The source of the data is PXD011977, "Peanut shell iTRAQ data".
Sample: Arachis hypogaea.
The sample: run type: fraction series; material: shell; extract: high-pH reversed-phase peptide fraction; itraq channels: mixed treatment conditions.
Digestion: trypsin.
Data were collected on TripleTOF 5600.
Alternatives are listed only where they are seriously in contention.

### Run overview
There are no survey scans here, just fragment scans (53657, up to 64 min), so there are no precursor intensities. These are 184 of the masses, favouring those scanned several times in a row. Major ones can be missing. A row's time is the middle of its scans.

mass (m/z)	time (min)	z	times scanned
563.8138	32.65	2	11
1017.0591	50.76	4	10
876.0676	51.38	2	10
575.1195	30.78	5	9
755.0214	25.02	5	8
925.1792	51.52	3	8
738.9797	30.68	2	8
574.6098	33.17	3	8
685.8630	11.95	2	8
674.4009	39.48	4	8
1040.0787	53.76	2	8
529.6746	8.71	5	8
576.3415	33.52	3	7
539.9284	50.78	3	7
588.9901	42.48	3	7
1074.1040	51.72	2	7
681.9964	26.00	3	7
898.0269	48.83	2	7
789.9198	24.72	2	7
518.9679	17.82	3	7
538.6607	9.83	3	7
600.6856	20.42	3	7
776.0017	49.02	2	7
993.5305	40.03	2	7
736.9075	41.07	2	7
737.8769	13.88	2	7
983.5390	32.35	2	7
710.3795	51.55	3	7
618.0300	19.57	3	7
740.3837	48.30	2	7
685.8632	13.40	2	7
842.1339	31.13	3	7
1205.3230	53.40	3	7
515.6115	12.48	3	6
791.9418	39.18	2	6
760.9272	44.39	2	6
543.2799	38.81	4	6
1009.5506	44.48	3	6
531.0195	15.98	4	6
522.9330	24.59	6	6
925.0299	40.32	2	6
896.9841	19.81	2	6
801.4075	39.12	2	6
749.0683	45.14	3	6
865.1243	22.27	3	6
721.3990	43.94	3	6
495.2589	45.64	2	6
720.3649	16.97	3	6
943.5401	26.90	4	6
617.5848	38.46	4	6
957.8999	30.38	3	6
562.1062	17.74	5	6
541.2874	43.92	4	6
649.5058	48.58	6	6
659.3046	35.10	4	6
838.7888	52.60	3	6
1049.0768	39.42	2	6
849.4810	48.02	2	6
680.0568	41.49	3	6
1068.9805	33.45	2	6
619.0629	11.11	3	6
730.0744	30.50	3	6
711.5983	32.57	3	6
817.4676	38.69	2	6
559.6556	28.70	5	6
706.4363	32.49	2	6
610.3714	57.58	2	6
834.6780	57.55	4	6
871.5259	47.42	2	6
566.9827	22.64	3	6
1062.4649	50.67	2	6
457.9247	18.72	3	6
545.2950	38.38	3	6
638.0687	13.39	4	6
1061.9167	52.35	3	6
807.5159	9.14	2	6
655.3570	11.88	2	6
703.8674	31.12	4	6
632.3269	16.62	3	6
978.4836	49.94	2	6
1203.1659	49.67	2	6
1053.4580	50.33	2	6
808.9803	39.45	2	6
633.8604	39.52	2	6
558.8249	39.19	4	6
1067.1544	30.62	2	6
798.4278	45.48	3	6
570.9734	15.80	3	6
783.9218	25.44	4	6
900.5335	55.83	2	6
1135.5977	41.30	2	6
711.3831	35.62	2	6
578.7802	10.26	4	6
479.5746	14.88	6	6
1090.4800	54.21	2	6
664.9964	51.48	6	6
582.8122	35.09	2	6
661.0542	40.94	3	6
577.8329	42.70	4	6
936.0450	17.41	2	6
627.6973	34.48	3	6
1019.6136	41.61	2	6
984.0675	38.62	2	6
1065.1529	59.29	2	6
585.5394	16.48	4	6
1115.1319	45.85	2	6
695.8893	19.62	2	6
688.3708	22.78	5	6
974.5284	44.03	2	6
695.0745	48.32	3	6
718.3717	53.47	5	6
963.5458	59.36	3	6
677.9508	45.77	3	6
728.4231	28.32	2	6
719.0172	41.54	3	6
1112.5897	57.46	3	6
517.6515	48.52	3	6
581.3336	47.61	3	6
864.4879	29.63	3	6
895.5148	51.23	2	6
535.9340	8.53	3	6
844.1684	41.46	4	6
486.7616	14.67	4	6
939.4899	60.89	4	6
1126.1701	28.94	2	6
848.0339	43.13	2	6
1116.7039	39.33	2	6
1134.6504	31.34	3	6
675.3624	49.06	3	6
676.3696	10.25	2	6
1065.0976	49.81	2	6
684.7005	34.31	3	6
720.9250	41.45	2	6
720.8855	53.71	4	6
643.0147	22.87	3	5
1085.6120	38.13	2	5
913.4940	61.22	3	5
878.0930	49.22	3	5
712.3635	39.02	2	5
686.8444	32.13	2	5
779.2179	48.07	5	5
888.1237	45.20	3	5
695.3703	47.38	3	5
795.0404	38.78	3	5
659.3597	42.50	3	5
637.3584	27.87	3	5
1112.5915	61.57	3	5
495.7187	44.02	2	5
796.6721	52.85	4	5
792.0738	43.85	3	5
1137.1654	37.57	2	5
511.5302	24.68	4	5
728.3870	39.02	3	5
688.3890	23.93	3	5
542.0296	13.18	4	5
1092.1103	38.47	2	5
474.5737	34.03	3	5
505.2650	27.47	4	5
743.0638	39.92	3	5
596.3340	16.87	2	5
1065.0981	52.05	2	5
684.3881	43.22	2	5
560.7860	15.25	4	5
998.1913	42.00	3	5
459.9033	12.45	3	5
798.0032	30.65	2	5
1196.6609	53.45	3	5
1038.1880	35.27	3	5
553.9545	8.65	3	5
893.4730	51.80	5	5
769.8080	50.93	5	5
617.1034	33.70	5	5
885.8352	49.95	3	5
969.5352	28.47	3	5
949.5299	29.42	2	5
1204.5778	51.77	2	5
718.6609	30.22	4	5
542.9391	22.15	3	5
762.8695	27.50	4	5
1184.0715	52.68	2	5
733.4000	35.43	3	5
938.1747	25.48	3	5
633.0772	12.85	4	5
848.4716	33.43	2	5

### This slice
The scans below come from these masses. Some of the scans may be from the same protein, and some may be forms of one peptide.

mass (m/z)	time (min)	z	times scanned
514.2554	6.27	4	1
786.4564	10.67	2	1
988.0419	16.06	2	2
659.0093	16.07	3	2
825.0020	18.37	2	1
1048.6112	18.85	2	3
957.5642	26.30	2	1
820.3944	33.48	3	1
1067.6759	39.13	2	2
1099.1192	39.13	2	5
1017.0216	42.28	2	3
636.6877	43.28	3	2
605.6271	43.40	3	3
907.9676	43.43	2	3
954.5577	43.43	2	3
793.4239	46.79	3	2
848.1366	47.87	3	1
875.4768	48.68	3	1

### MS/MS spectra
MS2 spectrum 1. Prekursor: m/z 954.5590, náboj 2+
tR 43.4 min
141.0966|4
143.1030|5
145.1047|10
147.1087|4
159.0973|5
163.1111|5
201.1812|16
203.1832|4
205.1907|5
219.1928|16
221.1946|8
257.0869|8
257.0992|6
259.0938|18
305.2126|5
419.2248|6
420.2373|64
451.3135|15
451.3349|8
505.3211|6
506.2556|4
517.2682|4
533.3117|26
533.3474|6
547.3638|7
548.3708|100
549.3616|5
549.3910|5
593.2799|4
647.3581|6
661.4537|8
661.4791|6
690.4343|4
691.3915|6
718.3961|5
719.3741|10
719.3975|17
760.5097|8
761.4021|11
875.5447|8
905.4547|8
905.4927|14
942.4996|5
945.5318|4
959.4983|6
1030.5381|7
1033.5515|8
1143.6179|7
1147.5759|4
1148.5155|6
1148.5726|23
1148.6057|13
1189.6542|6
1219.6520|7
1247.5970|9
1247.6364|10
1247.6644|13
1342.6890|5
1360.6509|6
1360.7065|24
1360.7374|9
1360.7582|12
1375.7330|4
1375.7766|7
Proposed peptides:
#1 [+304.2054]-DIWWQDVIPK[+304.2054] [0.99]
Peak assignments: y1 451.3135, y2 548.3708, y3 661.4537, y4 760.5097, y5 875.5447, y8 1375.7766, b1 420.2373, b3 719.3975, b4 905.4927, b5 1033.5515, b6 1148.5726, b7 1247.6364, b8 1360.7065, b8-H2O 1342.6890, a2 505.3211, p-H2O(2+) 945.5318, whole tag 305.2126

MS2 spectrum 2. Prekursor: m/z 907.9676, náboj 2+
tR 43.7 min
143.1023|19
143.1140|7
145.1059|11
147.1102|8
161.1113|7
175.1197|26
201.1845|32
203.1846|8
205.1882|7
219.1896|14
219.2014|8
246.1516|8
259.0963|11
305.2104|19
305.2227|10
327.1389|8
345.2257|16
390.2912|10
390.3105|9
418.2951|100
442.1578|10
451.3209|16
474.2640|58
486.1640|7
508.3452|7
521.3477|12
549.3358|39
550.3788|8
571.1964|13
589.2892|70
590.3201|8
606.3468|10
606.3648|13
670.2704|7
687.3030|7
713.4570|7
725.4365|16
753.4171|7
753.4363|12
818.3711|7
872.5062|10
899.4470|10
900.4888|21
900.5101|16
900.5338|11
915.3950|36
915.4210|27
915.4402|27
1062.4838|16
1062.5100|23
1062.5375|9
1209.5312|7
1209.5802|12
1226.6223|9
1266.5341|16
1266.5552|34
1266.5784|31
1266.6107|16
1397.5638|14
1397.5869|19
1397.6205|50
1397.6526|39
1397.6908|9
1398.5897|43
Proposed peptides:
#1 [+304.2054]-LMGFFPNDDEVAR [0.99]
Peak assignments: y1 175.1197, y2 246.1516, y3 345.2257, y4 474.2640, y5 589.2892, y7 818.3711, y8 915.4210, y9 1062.4838, y10 1209.5312, y11 1266.5784, y12 1397.6205, b1 418.2951, b2 549.3358, b3 606.3648, b4 753.4363, b5 900.4888, b8 1226.6223, y6-NH3 687.3030, b8-NH3 1209.5802, a2 521.3477, a4 725.4365, a5 872.5062, p-NH3(2+) 899.4470, int(PNDD) 442.1578, int(PNDDEV) 670.2704

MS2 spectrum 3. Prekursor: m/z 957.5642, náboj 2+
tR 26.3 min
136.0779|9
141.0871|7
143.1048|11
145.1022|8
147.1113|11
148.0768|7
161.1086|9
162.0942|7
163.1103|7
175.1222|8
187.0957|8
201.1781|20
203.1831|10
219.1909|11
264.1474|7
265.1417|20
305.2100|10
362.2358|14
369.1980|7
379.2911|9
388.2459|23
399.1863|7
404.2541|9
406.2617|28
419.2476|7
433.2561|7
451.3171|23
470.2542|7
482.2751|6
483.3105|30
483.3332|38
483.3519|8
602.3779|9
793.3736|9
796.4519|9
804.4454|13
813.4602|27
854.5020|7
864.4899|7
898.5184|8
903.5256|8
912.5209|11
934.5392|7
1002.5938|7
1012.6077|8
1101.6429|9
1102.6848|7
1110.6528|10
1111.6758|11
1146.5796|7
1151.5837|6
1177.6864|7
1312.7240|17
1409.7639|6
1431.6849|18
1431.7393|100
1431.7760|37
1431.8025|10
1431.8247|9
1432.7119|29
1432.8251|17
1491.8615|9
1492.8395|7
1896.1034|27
Proposed peptides:
#1 [+304.2054]-TPVSDVVVPNNSLLR [0.99]
Peak assignments: y1 175.1222, y7 813.4602, y8 912.5209, y10 1110.6528, b1 406.2617, b3 602.3779, b5 804.4454, b6 903.5256, b7 1002.5938, b8 1101.6429, b10 1312.7240, b11-NH3 1409.7639

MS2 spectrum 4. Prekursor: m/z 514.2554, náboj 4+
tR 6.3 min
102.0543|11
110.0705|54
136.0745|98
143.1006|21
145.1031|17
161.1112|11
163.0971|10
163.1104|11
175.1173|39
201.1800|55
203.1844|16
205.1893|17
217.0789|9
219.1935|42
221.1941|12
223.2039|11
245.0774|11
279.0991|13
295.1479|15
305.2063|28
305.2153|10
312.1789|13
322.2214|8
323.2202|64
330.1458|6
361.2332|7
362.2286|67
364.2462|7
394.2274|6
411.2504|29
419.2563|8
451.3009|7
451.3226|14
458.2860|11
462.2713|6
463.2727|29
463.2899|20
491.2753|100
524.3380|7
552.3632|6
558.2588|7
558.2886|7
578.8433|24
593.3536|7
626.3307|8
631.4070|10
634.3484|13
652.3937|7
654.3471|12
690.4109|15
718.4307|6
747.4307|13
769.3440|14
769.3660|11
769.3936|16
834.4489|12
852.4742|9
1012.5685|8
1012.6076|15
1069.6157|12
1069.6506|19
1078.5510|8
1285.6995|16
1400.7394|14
Proposed peptides: not identified

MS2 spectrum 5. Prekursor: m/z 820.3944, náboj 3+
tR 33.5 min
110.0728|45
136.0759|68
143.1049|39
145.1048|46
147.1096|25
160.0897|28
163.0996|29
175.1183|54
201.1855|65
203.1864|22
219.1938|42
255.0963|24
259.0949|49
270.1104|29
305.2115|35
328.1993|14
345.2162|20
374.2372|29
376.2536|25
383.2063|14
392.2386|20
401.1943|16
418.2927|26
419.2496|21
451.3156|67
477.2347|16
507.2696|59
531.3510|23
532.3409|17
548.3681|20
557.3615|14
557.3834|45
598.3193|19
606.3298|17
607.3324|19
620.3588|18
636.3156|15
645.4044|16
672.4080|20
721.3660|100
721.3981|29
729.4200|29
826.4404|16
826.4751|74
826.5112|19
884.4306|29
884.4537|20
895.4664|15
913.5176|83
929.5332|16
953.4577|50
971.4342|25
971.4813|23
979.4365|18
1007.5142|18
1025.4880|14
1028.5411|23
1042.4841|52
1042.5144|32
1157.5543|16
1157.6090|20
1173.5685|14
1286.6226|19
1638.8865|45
Proposed peptides:
#1 [+304.2054]-SDVDYSAMEEDSPGDLVGLR [0.99]
Peak assignments: y1 175.1183, y5 557.3834, y6 672.4080, y7 729.4200, y8 826.4751, y9 913.5176, y10 1028.5411, y12 1286.6226, b1 392.2386, b2 507.2696, b3 606.3298, b4 721.3660, b5 884.4306, b6 971.4813, b7 1042.5144, y3-NH3 328.1993, b6-H2O 953.4577, int(PGD) 270.1104, imm. Y 136.0759, whole tag 305.2115

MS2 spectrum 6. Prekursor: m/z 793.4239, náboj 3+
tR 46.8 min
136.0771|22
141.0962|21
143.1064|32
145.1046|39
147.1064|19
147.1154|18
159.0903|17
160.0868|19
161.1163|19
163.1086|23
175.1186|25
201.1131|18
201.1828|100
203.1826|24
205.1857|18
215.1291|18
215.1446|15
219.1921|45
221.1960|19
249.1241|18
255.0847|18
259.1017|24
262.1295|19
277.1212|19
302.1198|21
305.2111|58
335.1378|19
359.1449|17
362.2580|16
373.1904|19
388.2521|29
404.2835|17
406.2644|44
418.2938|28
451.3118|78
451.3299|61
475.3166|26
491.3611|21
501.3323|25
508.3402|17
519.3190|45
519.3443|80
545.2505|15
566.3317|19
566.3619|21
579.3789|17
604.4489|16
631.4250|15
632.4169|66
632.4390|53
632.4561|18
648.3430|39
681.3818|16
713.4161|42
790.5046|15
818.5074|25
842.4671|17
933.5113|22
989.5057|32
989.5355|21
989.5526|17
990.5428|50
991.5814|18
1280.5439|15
Proposed peptides:
#1 [+304.2054]-TIIWNGPM[+15.9949]GVFEFDK[+304.2054] [0.99]
Peak assignments: y1 451.3118, y3 713.4161, y4 842.4671, y5 989.5355, b1 406.2644, b2 519.3443, b3 632.4390, b4 818.5074, b6 989.5526, b2-H2O 501.3323, int(GPM[+15.9949]) 302.1198, imm. W 159.0903, whole tag 305.2111

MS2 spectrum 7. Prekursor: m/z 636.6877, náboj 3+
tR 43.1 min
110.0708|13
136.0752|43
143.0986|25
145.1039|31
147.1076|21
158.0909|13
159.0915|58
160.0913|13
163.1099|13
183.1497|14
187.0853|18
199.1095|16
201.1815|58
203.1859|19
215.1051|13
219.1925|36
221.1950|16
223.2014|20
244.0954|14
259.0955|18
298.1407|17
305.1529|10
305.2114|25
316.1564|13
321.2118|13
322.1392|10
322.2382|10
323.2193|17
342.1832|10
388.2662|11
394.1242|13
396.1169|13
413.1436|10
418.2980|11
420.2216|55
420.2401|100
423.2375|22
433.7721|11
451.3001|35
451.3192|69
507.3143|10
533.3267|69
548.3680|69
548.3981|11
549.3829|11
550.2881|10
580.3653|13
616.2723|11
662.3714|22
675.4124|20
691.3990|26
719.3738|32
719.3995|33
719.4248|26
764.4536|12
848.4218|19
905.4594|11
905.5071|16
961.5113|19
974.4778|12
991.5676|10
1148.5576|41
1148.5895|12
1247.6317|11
The same neutral mass as scan 1, at another charge and at about the same time. Shared peaks include scan 1's b1, b3, b6, b7, y1 and y2.
Proposed peptides:
#1 [+304.2054]-DIWWQDVIPK[+304.2054] [0.99]
Peak assignments: y1 451.3192, y2 548.3680, b1 420.2401, b2 533.3267, b3 719.3995, b6 1148.5576, b7 1247.6317, a3 691.3990, imm. W 159.0915, whole tag 305.2114

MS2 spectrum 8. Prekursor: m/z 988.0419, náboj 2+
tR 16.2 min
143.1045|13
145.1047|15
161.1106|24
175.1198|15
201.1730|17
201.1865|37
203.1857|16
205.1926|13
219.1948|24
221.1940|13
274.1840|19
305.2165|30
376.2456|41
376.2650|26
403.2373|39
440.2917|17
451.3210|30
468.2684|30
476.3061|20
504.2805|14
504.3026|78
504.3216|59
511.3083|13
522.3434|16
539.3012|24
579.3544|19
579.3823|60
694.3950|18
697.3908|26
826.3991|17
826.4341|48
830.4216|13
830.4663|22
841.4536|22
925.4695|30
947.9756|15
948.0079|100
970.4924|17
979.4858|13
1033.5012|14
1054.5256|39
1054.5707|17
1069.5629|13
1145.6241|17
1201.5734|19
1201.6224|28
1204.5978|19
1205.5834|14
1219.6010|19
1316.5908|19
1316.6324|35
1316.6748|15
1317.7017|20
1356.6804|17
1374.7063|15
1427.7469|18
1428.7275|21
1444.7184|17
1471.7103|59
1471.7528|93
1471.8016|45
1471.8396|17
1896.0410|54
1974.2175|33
Proposed peptides:
#1 [+304.2054]-AQPGLTASDVNVDEVR [0.99]
Peak assignments: y1 175.1198, y2 274.1840, y3 403.2373, y7 830.4216, y11 1204.5978, y13 1374.7063, y14 1471.7528, b1 376.2456, b2 504.3026, b9 1145.6241, y13-H2O 1356.6804, a2 476.3061, whole tag 305.2165

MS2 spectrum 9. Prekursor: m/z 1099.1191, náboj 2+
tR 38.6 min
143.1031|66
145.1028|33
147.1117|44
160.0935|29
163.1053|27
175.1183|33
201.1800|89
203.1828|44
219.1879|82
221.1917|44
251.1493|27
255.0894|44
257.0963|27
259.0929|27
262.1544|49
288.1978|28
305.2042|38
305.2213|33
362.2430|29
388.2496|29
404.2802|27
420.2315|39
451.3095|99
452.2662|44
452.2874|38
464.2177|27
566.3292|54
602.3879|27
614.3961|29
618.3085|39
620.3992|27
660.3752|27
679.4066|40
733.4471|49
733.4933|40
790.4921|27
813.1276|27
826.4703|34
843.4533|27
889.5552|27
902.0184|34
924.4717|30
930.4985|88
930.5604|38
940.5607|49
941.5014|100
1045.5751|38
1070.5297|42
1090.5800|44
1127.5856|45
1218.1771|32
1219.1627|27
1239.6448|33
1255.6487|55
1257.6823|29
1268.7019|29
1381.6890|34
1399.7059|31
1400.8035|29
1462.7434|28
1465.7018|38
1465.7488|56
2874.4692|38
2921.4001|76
Proposed peptides: no peptide assigned

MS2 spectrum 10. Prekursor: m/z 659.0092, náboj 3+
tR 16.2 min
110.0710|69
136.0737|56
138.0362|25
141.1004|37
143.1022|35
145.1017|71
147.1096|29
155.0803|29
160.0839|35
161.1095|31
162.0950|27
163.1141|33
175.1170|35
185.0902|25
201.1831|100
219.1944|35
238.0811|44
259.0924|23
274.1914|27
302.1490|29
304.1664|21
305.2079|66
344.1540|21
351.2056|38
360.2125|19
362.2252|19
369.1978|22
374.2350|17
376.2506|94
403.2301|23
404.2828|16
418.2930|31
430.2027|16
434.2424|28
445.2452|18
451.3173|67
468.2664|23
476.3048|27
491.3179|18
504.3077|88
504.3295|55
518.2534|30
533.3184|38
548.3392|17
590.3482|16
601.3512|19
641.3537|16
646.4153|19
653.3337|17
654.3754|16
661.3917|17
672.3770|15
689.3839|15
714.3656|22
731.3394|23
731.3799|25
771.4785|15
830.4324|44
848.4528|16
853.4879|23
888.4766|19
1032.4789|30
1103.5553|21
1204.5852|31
The same neutral mass as scan 8, at another charge and at about the same time. The peaks in common include that scan's b1, b2, y1, y2, y3, y7 and y11.
Proposed peptides:
#1 [+304.2054]-AQPGLTASDVNVDEVR [0.99]
Peak assignments: y1 175.1170, y2 274.1914, y3 403.2301, y4 518.2534, y6 731.3799, y7 830.4324, y9 1032.4789, y11 1204.5852, b1 376.2506, b2 504.3077, b3 601.3512, b5 771.4785, b4-NH3 641.3537, a2 476.3048, p-NH3(3+) 653.3337

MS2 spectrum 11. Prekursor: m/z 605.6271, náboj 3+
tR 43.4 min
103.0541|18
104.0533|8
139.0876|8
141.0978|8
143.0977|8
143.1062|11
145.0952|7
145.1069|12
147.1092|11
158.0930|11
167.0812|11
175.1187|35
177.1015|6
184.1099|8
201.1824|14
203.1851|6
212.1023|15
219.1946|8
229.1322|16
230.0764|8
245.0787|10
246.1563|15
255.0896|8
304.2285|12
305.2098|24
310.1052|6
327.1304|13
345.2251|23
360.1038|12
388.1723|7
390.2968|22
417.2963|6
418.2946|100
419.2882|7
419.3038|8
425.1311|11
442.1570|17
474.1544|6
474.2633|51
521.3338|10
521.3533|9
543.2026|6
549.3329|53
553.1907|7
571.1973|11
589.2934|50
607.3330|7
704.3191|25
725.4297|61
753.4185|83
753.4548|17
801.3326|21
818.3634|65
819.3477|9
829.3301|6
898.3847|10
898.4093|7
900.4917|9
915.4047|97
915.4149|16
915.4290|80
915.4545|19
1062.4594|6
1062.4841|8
The same neutral mass as scan 2, in a different charge state and at about the same time. The peaks in common include scan 2's y1, y2, y3, y4, y5, y7, y8 and y9.
Proposed peptides:
#1 [+304.2054]-LMGFFPNDDEVAR [0.99]
Peak assignments: y1 175.1187, y2 246.1563, y3 345.2251, y4 474.2633, y5 589.2934, y6 704.3191, y7 818.3634, y8 915.4149, y9 1062.4841, b1 418.2946, b2 549.3329, b4 753.4185, b5 900.4917, y1-NH3 158.0930, y2-NH3 229.1322, y7-NH3 801.3326, y8-NH3 898.3847, a1 390.2968, a2 521.3338, a4 725.4297, int(PN) 212.1023, int(ND) 230.0764, int(DE) 245.0787, int(PND) 327.1304, int(DDE) 360.1038, int(PNDD) 442.1570, int(PNDDE) 571.1973, imm. M 104.0533, whole tag 305.2098

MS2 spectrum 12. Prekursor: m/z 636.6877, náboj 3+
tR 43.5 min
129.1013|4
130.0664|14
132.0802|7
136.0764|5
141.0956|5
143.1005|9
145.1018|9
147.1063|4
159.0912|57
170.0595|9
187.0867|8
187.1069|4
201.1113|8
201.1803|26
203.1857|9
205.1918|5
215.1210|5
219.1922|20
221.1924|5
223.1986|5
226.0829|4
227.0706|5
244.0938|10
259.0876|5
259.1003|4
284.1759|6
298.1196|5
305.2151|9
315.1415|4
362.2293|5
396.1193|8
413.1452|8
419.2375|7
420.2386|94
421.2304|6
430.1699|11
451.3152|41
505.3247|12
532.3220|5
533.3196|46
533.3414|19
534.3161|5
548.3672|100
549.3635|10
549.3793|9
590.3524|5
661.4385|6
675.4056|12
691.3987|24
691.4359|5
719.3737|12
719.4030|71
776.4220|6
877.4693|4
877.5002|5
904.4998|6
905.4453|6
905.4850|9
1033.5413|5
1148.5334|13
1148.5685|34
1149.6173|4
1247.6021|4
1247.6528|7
The same precursor as scan 7 and at about the same time. The peaks in common include that scan's b1, b2, b3, b6, b7, y1 and y2.
Proposed peptides:
#1 [+304.2054]-DIWWQDVIPK[+304.2054] [0.99]
Peak assignments: y1 451.3152, y2 548.3672, b1 420.2386, b2 533.3196, b3 719.4030, b4 905.4850, b5 1033.5413, b6 1148.5685, b7 1247.6528, a2 505.3247, a3 691.3987, int(QD) 244.0938, int(WQD) 430.1699, imm. W 159.0912, whole tag 305.2151

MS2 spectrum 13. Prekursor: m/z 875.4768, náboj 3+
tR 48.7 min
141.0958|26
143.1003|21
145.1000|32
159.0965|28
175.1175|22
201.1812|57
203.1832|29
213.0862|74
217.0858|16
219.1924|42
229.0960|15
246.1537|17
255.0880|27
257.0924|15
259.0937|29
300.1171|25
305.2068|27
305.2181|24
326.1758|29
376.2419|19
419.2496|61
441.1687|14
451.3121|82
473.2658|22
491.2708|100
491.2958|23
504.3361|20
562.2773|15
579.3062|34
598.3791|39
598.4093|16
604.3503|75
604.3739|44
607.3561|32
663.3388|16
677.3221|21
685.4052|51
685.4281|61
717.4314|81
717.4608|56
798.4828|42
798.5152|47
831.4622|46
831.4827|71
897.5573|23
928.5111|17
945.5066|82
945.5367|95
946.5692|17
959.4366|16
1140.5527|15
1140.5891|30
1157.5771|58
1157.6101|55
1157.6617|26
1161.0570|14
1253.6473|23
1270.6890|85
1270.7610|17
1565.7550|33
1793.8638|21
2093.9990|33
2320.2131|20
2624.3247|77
Proposed peptides:
#1 [+304.2054]-ADLINNPDLVATDAVISFK[+304.2054] [0.99]
Peak assignments: y1 451.3121, y2 598.3791, y3 685.4281, y4 798.5152, y5 897.5573, b1 376.2419, b2 491.2708, b3 604.3503, b4 717.4314, b5 831.4827, b6 945.5367, b8 1157.6101, b9 1270.6890, y13-H2O(2+) 831.4622, y15-H2O(2+) 945.5066, b2-H2O 473.2658, b6-NH3 928.5111, b8-NH3 1140.5891, b9-NH3 1253.6473, int(PD) 213.0862, int(NNPD) 441.1687

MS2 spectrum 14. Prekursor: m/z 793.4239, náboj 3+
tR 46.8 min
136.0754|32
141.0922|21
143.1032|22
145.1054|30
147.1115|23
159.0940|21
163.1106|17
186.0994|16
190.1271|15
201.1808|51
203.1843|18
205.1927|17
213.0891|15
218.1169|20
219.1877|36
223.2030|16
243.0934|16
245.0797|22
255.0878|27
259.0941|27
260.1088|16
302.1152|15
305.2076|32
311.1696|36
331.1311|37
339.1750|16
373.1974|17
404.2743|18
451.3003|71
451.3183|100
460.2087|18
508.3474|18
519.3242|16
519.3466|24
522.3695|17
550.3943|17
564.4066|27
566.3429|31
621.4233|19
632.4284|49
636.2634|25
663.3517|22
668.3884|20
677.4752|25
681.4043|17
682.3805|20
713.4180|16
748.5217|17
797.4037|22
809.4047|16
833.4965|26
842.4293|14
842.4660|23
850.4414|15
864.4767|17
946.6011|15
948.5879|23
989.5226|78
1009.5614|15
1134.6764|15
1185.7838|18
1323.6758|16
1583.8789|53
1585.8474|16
The same precursor as scan 6 and at about the same time. Recurring here: that scan's b2, b3, y1, y3, y4 and y5.
Proposed peptides:
#1 [+304.2054]-TIIWNGPM[+15.9949]GVFEFDK[+304.2054] [0.98]
Peak assignments: y1 451.3183, y2 566.3429, y3 713.4180, y4 842.4660, y5 989.5226, b2 519.3466, b3 632.4284, int(GPM[+15.9949]) 302.1152, imm. W 159.0940

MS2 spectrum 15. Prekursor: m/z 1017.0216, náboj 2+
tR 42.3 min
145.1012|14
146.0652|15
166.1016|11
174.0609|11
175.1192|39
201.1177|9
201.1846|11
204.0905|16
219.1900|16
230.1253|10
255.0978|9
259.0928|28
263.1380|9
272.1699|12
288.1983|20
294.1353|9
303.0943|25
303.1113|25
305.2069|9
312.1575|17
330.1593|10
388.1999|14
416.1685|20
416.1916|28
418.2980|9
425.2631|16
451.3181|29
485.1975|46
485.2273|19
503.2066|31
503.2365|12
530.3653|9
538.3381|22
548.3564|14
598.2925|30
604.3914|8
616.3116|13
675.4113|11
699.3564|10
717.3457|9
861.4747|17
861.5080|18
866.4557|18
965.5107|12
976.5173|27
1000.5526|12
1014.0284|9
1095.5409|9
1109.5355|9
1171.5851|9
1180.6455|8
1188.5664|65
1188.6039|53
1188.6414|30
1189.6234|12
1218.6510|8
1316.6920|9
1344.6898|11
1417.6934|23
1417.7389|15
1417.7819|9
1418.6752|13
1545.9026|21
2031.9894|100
Proposed peptides:
#1 [+42.0106]-MELSITQPDDWHLHLR [0.99]
Peak assignments: y1 175.1192, y2 288.1983, y3 425.2631, y4 538.3381, y5 675.4113, y6 861.4747, y7 976.5173, y9 1188.6039, y11 1417.6934, b1 174.0609, b3 416.1916, b5 616.3116, b6 717.3457, y9-NH3 1171.5851, b4-H2O 485.1975, b5-H2O 598.2925, a1 146.0652

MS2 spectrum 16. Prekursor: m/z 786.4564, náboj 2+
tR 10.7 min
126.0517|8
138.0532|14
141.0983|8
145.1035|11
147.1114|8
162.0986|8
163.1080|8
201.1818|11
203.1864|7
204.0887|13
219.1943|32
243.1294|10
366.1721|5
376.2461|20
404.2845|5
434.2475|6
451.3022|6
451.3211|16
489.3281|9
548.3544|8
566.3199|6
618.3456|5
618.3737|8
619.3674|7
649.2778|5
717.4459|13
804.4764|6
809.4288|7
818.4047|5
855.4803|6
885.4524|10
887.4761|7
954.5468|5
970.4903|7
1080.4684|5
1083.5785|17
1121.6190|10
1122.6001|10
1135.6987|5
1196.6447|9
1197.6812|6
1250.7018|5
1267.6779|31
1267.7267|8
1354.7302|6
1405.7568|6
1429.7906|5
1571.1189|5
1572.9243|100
Proposed peptides:
#1 [+304.2054]-ALEVSTTDK[+304.2054] [0.99]
Peak assignments: y1 451.3211, y5 855.4803, y6 954.5468, y7 1083.5785, y8 1196.6447, b1 376.2461, b2 489.3281, b3 618.3737, b4 717.4459, b5 804.4764, b8 1121.6190

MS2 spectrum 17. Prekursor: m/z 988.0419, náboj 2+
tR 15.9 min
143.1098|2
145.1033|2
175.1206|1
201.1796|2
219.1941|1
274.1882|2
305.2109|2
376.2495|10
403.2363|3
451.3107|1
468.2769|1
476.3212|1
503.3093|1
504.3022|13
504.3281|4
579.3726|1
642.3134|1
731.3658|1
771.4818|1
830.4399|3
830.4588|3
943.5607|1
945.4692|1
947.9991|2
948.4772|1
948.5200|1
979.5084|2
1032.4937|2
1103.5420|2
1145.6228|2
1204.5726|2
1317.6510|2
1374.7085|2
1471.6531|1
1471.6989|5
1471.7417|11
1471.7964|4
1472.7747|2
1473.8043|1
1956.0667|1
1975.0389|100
Same precursor as scan 8 and at about the same time. The peaks in common include scan 8's b9, y1, y2, y3, y7, y11, y13 and y14.
Proposed peptides:
#1 [+304.2054]-AQPGLTASDVNVDEVR [0.99]
Peak assignments: y1 175.1206, y2 274.1882, y3 403.2363, y6 731.3658, y7 830.4399, y8 945.4692, y9 1032.4937, y10 1103.5420, y11 1204.5726, y12 1317.6510, y13 1374.7085, y14 1471.7417, b1 376.2495, b2 504.3022, b5 771.4818, b7 943.5607, b9 1145.6228, a2 476.3212, p-NH3(2+) 979.5084, p 1975.0389

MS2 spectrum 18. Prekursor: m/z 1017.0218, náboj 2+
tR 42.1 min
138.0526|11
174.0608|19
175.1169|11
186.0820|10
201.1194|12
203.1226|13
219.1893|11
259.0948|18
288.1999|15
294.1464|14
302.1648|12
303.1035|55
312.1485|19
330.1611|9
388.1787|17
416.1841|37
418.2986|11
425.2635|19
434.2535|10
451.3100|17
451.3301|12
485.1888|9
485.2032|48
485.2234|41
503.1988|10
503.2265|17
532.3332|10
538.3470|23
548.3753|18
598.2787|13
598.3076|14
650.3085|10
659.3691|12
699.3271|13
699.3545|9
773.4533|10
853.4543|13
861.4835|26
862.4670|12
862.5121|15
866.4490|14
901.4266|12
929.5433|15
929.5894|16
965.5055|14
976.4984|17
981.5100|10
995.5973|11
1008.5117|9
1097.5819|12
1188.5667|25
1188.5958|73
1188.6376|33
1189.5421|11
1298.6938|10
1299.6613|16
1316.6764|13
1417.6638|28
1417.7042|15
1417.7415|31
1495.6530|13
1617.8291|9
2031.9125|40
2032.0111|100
Same precursor as scan 15 and at about the same time. The peaks in common include scan 15's y1, y2, y3, y4, y6, y7, y9 and y11.
Proposed peptides:
#1 [+42.0106]-MELSITQPDDWHLHLR [0.99]
Peak assignments: y1 175.1169, y2 288.1999, y3 425.2635, y4 538.3470, y6 861.4835, y7 976.4984, y9 1188.5958, y11 1417.7042, y13 1617.8291, b1 174.0608, b2 303.1035, b3 416.1841, b4 503.2265, b12 1495.6530, y10-NH3(2+) 650.3085, b4-H2O 485.2032, b5-H2O 598.2787, b6-H2O 699.3271

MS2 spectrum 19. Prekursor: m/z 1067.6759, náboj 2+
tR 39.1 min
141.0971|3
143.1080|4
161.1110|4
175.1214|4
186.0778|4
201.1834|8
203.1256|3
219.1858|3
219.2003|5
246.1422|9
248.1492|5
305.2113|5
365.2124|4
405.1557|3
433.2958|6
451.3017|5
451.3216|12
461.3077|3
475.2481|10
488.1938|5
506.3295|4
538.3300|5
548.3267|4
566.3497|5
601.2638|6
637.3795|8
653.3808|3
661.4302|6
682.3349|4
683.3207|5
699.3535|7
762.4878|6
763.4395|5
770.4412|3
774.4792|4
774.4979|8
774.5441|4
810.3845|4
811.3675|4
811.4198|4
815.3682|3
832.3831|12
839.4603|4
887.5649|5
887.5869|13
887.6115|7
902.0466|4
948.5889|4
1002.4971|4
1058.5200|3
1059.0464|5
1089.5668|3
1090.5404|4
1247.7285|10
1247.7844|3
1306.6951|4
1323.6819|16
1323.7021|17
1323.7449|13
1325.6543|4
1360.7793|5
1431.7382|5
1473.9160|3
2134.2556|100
Proposed peptides:
#1 [+304.2054]-GVSLLLPSDVVIADK[+304.2054] [0.99]
Peak assignments: y1 451.3216, y2 566.3497, y3 637.3795, y6 948.5889, y9 1247.7285, y10 1360.7793, b2 461.3077, b3 548.3267, b4 661.4302, b5 774.4979, b6 887.5869, whole tag 305.2113

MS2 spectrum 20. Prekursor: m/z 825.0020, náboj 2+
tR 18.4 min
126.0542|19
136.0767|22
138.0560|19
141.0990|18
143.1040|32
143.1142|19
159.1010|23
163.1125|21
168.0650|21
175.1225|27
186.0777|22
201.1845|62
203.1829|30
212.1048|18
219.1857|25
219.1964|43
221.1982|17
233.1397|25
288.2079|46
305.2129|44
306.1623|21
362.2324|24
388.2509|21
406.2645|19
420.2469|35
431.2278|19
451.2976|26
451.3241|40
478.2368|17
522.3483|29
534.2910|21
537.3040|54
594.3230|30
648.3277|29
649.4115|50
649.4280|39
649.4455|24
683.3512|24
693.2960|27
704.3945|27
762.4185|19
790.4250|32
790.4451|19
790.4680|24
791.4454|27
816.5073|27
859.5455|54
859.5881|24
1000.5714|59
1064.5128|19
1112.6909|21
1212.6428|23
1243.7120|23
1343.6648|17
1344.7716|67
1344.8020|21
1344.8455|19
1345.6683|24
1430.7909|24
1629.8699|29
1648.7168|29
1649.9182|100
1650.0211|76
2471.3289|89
Proposed peptides:
#1 [+304.2054]-TMGPVPLPTK[+304.2054] [0.99]
Peak assignments: y1 451.3241, y3 649.4115, y5 859.5455, y8 1112.6909, b1 406.2645, b2 537.3040, b3 594.3230, b5 790.4451, b7 1000.5714, whole tag 305.2129

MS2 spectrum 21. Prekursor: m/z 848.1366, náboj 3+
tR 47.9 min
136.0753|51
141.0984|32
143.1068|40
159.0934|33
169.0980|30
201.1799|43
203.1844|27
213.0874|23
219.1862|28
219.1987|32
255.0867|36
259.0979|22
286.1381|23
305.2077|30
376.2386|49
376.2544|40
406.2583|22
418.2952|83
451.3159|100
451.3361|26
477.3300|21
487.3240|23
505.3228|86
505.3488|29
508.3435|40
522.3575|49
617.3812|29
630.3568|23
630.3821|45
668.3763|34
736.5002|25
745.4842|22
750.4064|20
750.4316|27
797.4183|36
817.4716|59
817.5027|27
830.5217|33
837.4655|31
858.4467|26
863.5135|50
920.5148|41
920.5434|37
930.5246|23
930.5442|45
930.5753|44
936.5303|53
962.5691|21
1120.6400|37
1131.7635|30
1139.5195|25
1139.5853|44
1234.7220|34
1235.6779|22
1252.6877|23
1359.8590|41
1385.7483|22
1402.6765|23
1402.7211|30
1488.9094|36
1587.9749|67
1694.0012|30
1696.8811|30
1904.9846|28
Proposed peptides:
#1 [+304.2054]-APGYGVITNIIN[+0.9840]GGIEC[+57.0215]GK[+304.2054] [0.85]
Peak assignments: y1 451.3159, y2 508.3435, y3 668.3763, y4 797.4183, y8 1139.5853, b1 376.2544, b5 750.4064, b7 962.5691, imm. Y 136.0753

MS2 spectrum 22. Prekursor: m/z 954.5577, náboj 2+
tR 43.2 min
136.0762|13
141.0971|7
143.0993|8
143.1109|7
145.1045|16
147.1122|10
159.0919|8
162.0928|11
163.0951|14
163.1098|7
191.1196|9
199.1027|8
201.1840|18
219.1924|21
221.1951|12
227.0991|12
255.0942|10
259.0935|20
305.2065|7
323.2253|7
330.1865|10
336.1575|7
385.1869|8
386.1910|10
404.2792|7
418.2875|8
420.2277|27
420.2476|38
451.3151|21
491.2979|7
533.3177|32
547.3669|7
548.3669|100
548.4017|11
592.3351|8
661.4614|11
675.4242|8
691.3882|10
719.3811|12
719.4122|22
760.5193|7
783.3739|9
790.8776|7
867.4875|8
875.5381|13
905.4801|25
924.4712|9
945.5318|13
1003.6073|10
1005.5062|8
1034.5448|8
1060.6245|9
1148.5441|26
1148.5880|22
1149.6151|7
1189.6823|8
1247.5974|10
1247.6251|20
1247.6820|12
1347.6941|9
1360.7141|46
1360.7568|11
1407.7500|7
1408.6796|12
The same precursor as scan 1 and at about the same time. Shared peaks include that scan's b6, b7, b8, y1, y2, y3, y4 and y5.
Proposed peptides:
#1 [+304.2054]-DIWWQDVIPK[+304.2054] [0.99]
Peak assignments: y1 451.3151, y2 548.3669, y3 661.4614, y4 760.5193, y5 875.5381, y6 1003.6073, y7 1189.6823, b1 420.2476, b2 533.3177, b3 719.4122, b4 905.4801, b6 1148.5880, b7 1247.6251, b8 1360.7141, p-H2O(2+) 945.5318, imm. W 159.0919

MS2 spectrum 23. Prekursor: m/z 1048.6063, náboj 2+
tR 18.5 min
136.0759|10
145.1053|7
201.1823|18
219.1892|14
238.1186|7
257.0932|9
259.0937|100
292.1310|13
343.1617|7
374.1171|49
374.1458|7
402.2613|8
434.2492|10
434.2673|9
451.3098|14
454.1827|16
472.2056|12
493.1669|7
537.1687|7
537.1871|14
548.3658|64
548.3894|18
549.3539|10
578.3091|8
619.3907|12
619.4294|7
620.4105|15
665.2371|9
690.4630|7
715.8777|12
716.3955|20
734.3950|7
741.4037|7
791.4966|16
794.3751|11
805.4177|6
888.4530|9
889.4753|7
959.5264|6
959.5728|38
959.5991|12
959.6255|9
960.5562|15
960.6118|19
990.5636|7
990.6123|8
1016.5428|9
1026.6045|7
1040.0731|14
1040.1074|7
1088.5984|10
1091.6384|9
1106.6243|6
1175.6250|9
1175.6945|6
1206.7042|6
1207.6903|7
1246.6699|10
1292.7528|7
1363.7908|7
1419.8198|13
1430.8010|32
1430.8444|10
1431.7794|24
Proposed peptides:
#1 [+304.2054]-EGSVGATVTPQHLILNR [0.90]
Peak assignments: y9 1091.6384, y13 1419.8198, b1 434.2492, b3 578.3091, b5 734.3950, b5-H2O 716.3955, b9-H2O 1088.5984, p-NH3(2+) 1040.0731

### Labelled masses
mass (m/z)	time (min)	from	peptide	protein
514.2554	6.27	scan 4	unknown	-
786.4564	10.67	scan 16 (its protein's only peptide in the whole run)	[+304.2054]-ALEVSTTDK[+304.2054]	ABC transporter domain-containing protein (A0A445B841) (rests on one peptide)
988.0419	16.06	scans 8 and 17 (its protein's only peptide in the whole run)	[+304.2054]-AQPGLTASDVNVDEVR	Rieske domain-containing protein (A0A444Z865) (rests on one peptide)
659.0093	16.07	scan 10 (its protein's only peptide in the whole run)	[+304.2054]-AQPGLTASDVNVDEVR	Rieske domain-containing protein (A0A444Z865) (rests on one peptide)
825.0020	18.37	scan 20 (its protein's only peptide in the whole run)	[+304.2054]-TMGPVPLPTK[+304.2054]	Small ribosomal subunit protein uS10c (A0A445B9B7) (rests on one peptide)
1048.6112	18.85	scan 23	[+304.2054]-EGSVGATVTPQHLILNR	Dihydroorotase, mitochondrial (A0A445BZA4)
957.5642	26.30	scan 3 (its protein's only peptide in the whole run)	[+304.2054]-TPVSDVVVPNNSLLR	CBS domain-containing protein (A0A445DCT7) (rests on one peptide)
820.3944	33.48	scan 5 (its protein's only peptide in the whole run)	[+304.2054]-SDVDYSAMEEDSPGDLVGLR	E3 ubiquitin-protein ligase (A0A445DGL9) (rests on one peptide)
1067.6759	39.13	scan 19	[+304.2054]-GVSLLLPSDVVIADK[+304.2054]	Phosphoglycerate kinase (A0A444Y0K3)
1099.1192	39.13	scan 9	unknown	-
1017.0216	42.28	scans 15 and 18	[+42.0106]-MELSITQPDDWHLHLR	Dihydroorotase, mitochondrial (A0A445BZA4)
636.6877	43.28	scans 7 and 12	[+304.2054]-DIWWQDVIPK[+304.2054]	acetate--CoA ligase (A0A445CT72)
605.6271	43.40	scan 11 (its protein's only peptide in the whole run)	[+304.2054]-LMGFFPNDDEVAR	NADH-ubiquinone oxidoreductase 21kDa subunit N-terminal domain-containing protein (A0A444ZD95) (rests on one peptide)
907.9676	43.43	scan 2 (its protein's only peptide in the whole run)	[+304.2054]-LMGFFPNDDEVAR	NADH-ubiquinone oxidoreductase 21kDa subunit N-terminal domain-containing protein (A0A444ZD95) (rests on one peptide)
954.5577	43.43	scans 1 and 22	[+304.2054]-DIWWQDVIPK[+304.2054]	acetate--CoA ligase (A0A445CT72)
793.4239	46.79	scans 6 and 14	[+304.2054]-TIIWNGPM[+15.9949]GVFEFDK[+304.2054]	Phosphoglycerate kinase (A0A444Y0K3)
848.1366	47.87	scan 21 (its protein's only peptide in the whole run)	[+304.2054]-APGYGVITNIIN[+0.9840]GGIEC[+57.0215]GK[+304.2054]	chi2;2 (rests on one peptide)
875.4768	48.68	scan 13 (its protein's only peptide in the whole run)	[+304.2054]-ADLINNPDLVATDAVISFK[+304.2054]	chi2;2 (rests on one peptide)

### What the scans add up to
- Scans 6, 14 and 19: 2 peptides of Phosphoglycerate kinase (Ahy_B08g090730, A0A444Y0K3). These scans cover residues 344-358 and 399-413 of its 488 residues.
- Scans 13 and 21: 2 peptides of Chitinase (Class II) (chi2;2, Q42515). These scans cover residues 156-174 and 210-228 of its 264 residues.
- Scans 15, 18 and 23: 2 peptides of Dihydroorotase, mitochondrial (Ahy_A08g040461, A0A445BZA4). These scans cover residues 535-550 and 723-739 of its 880 residues.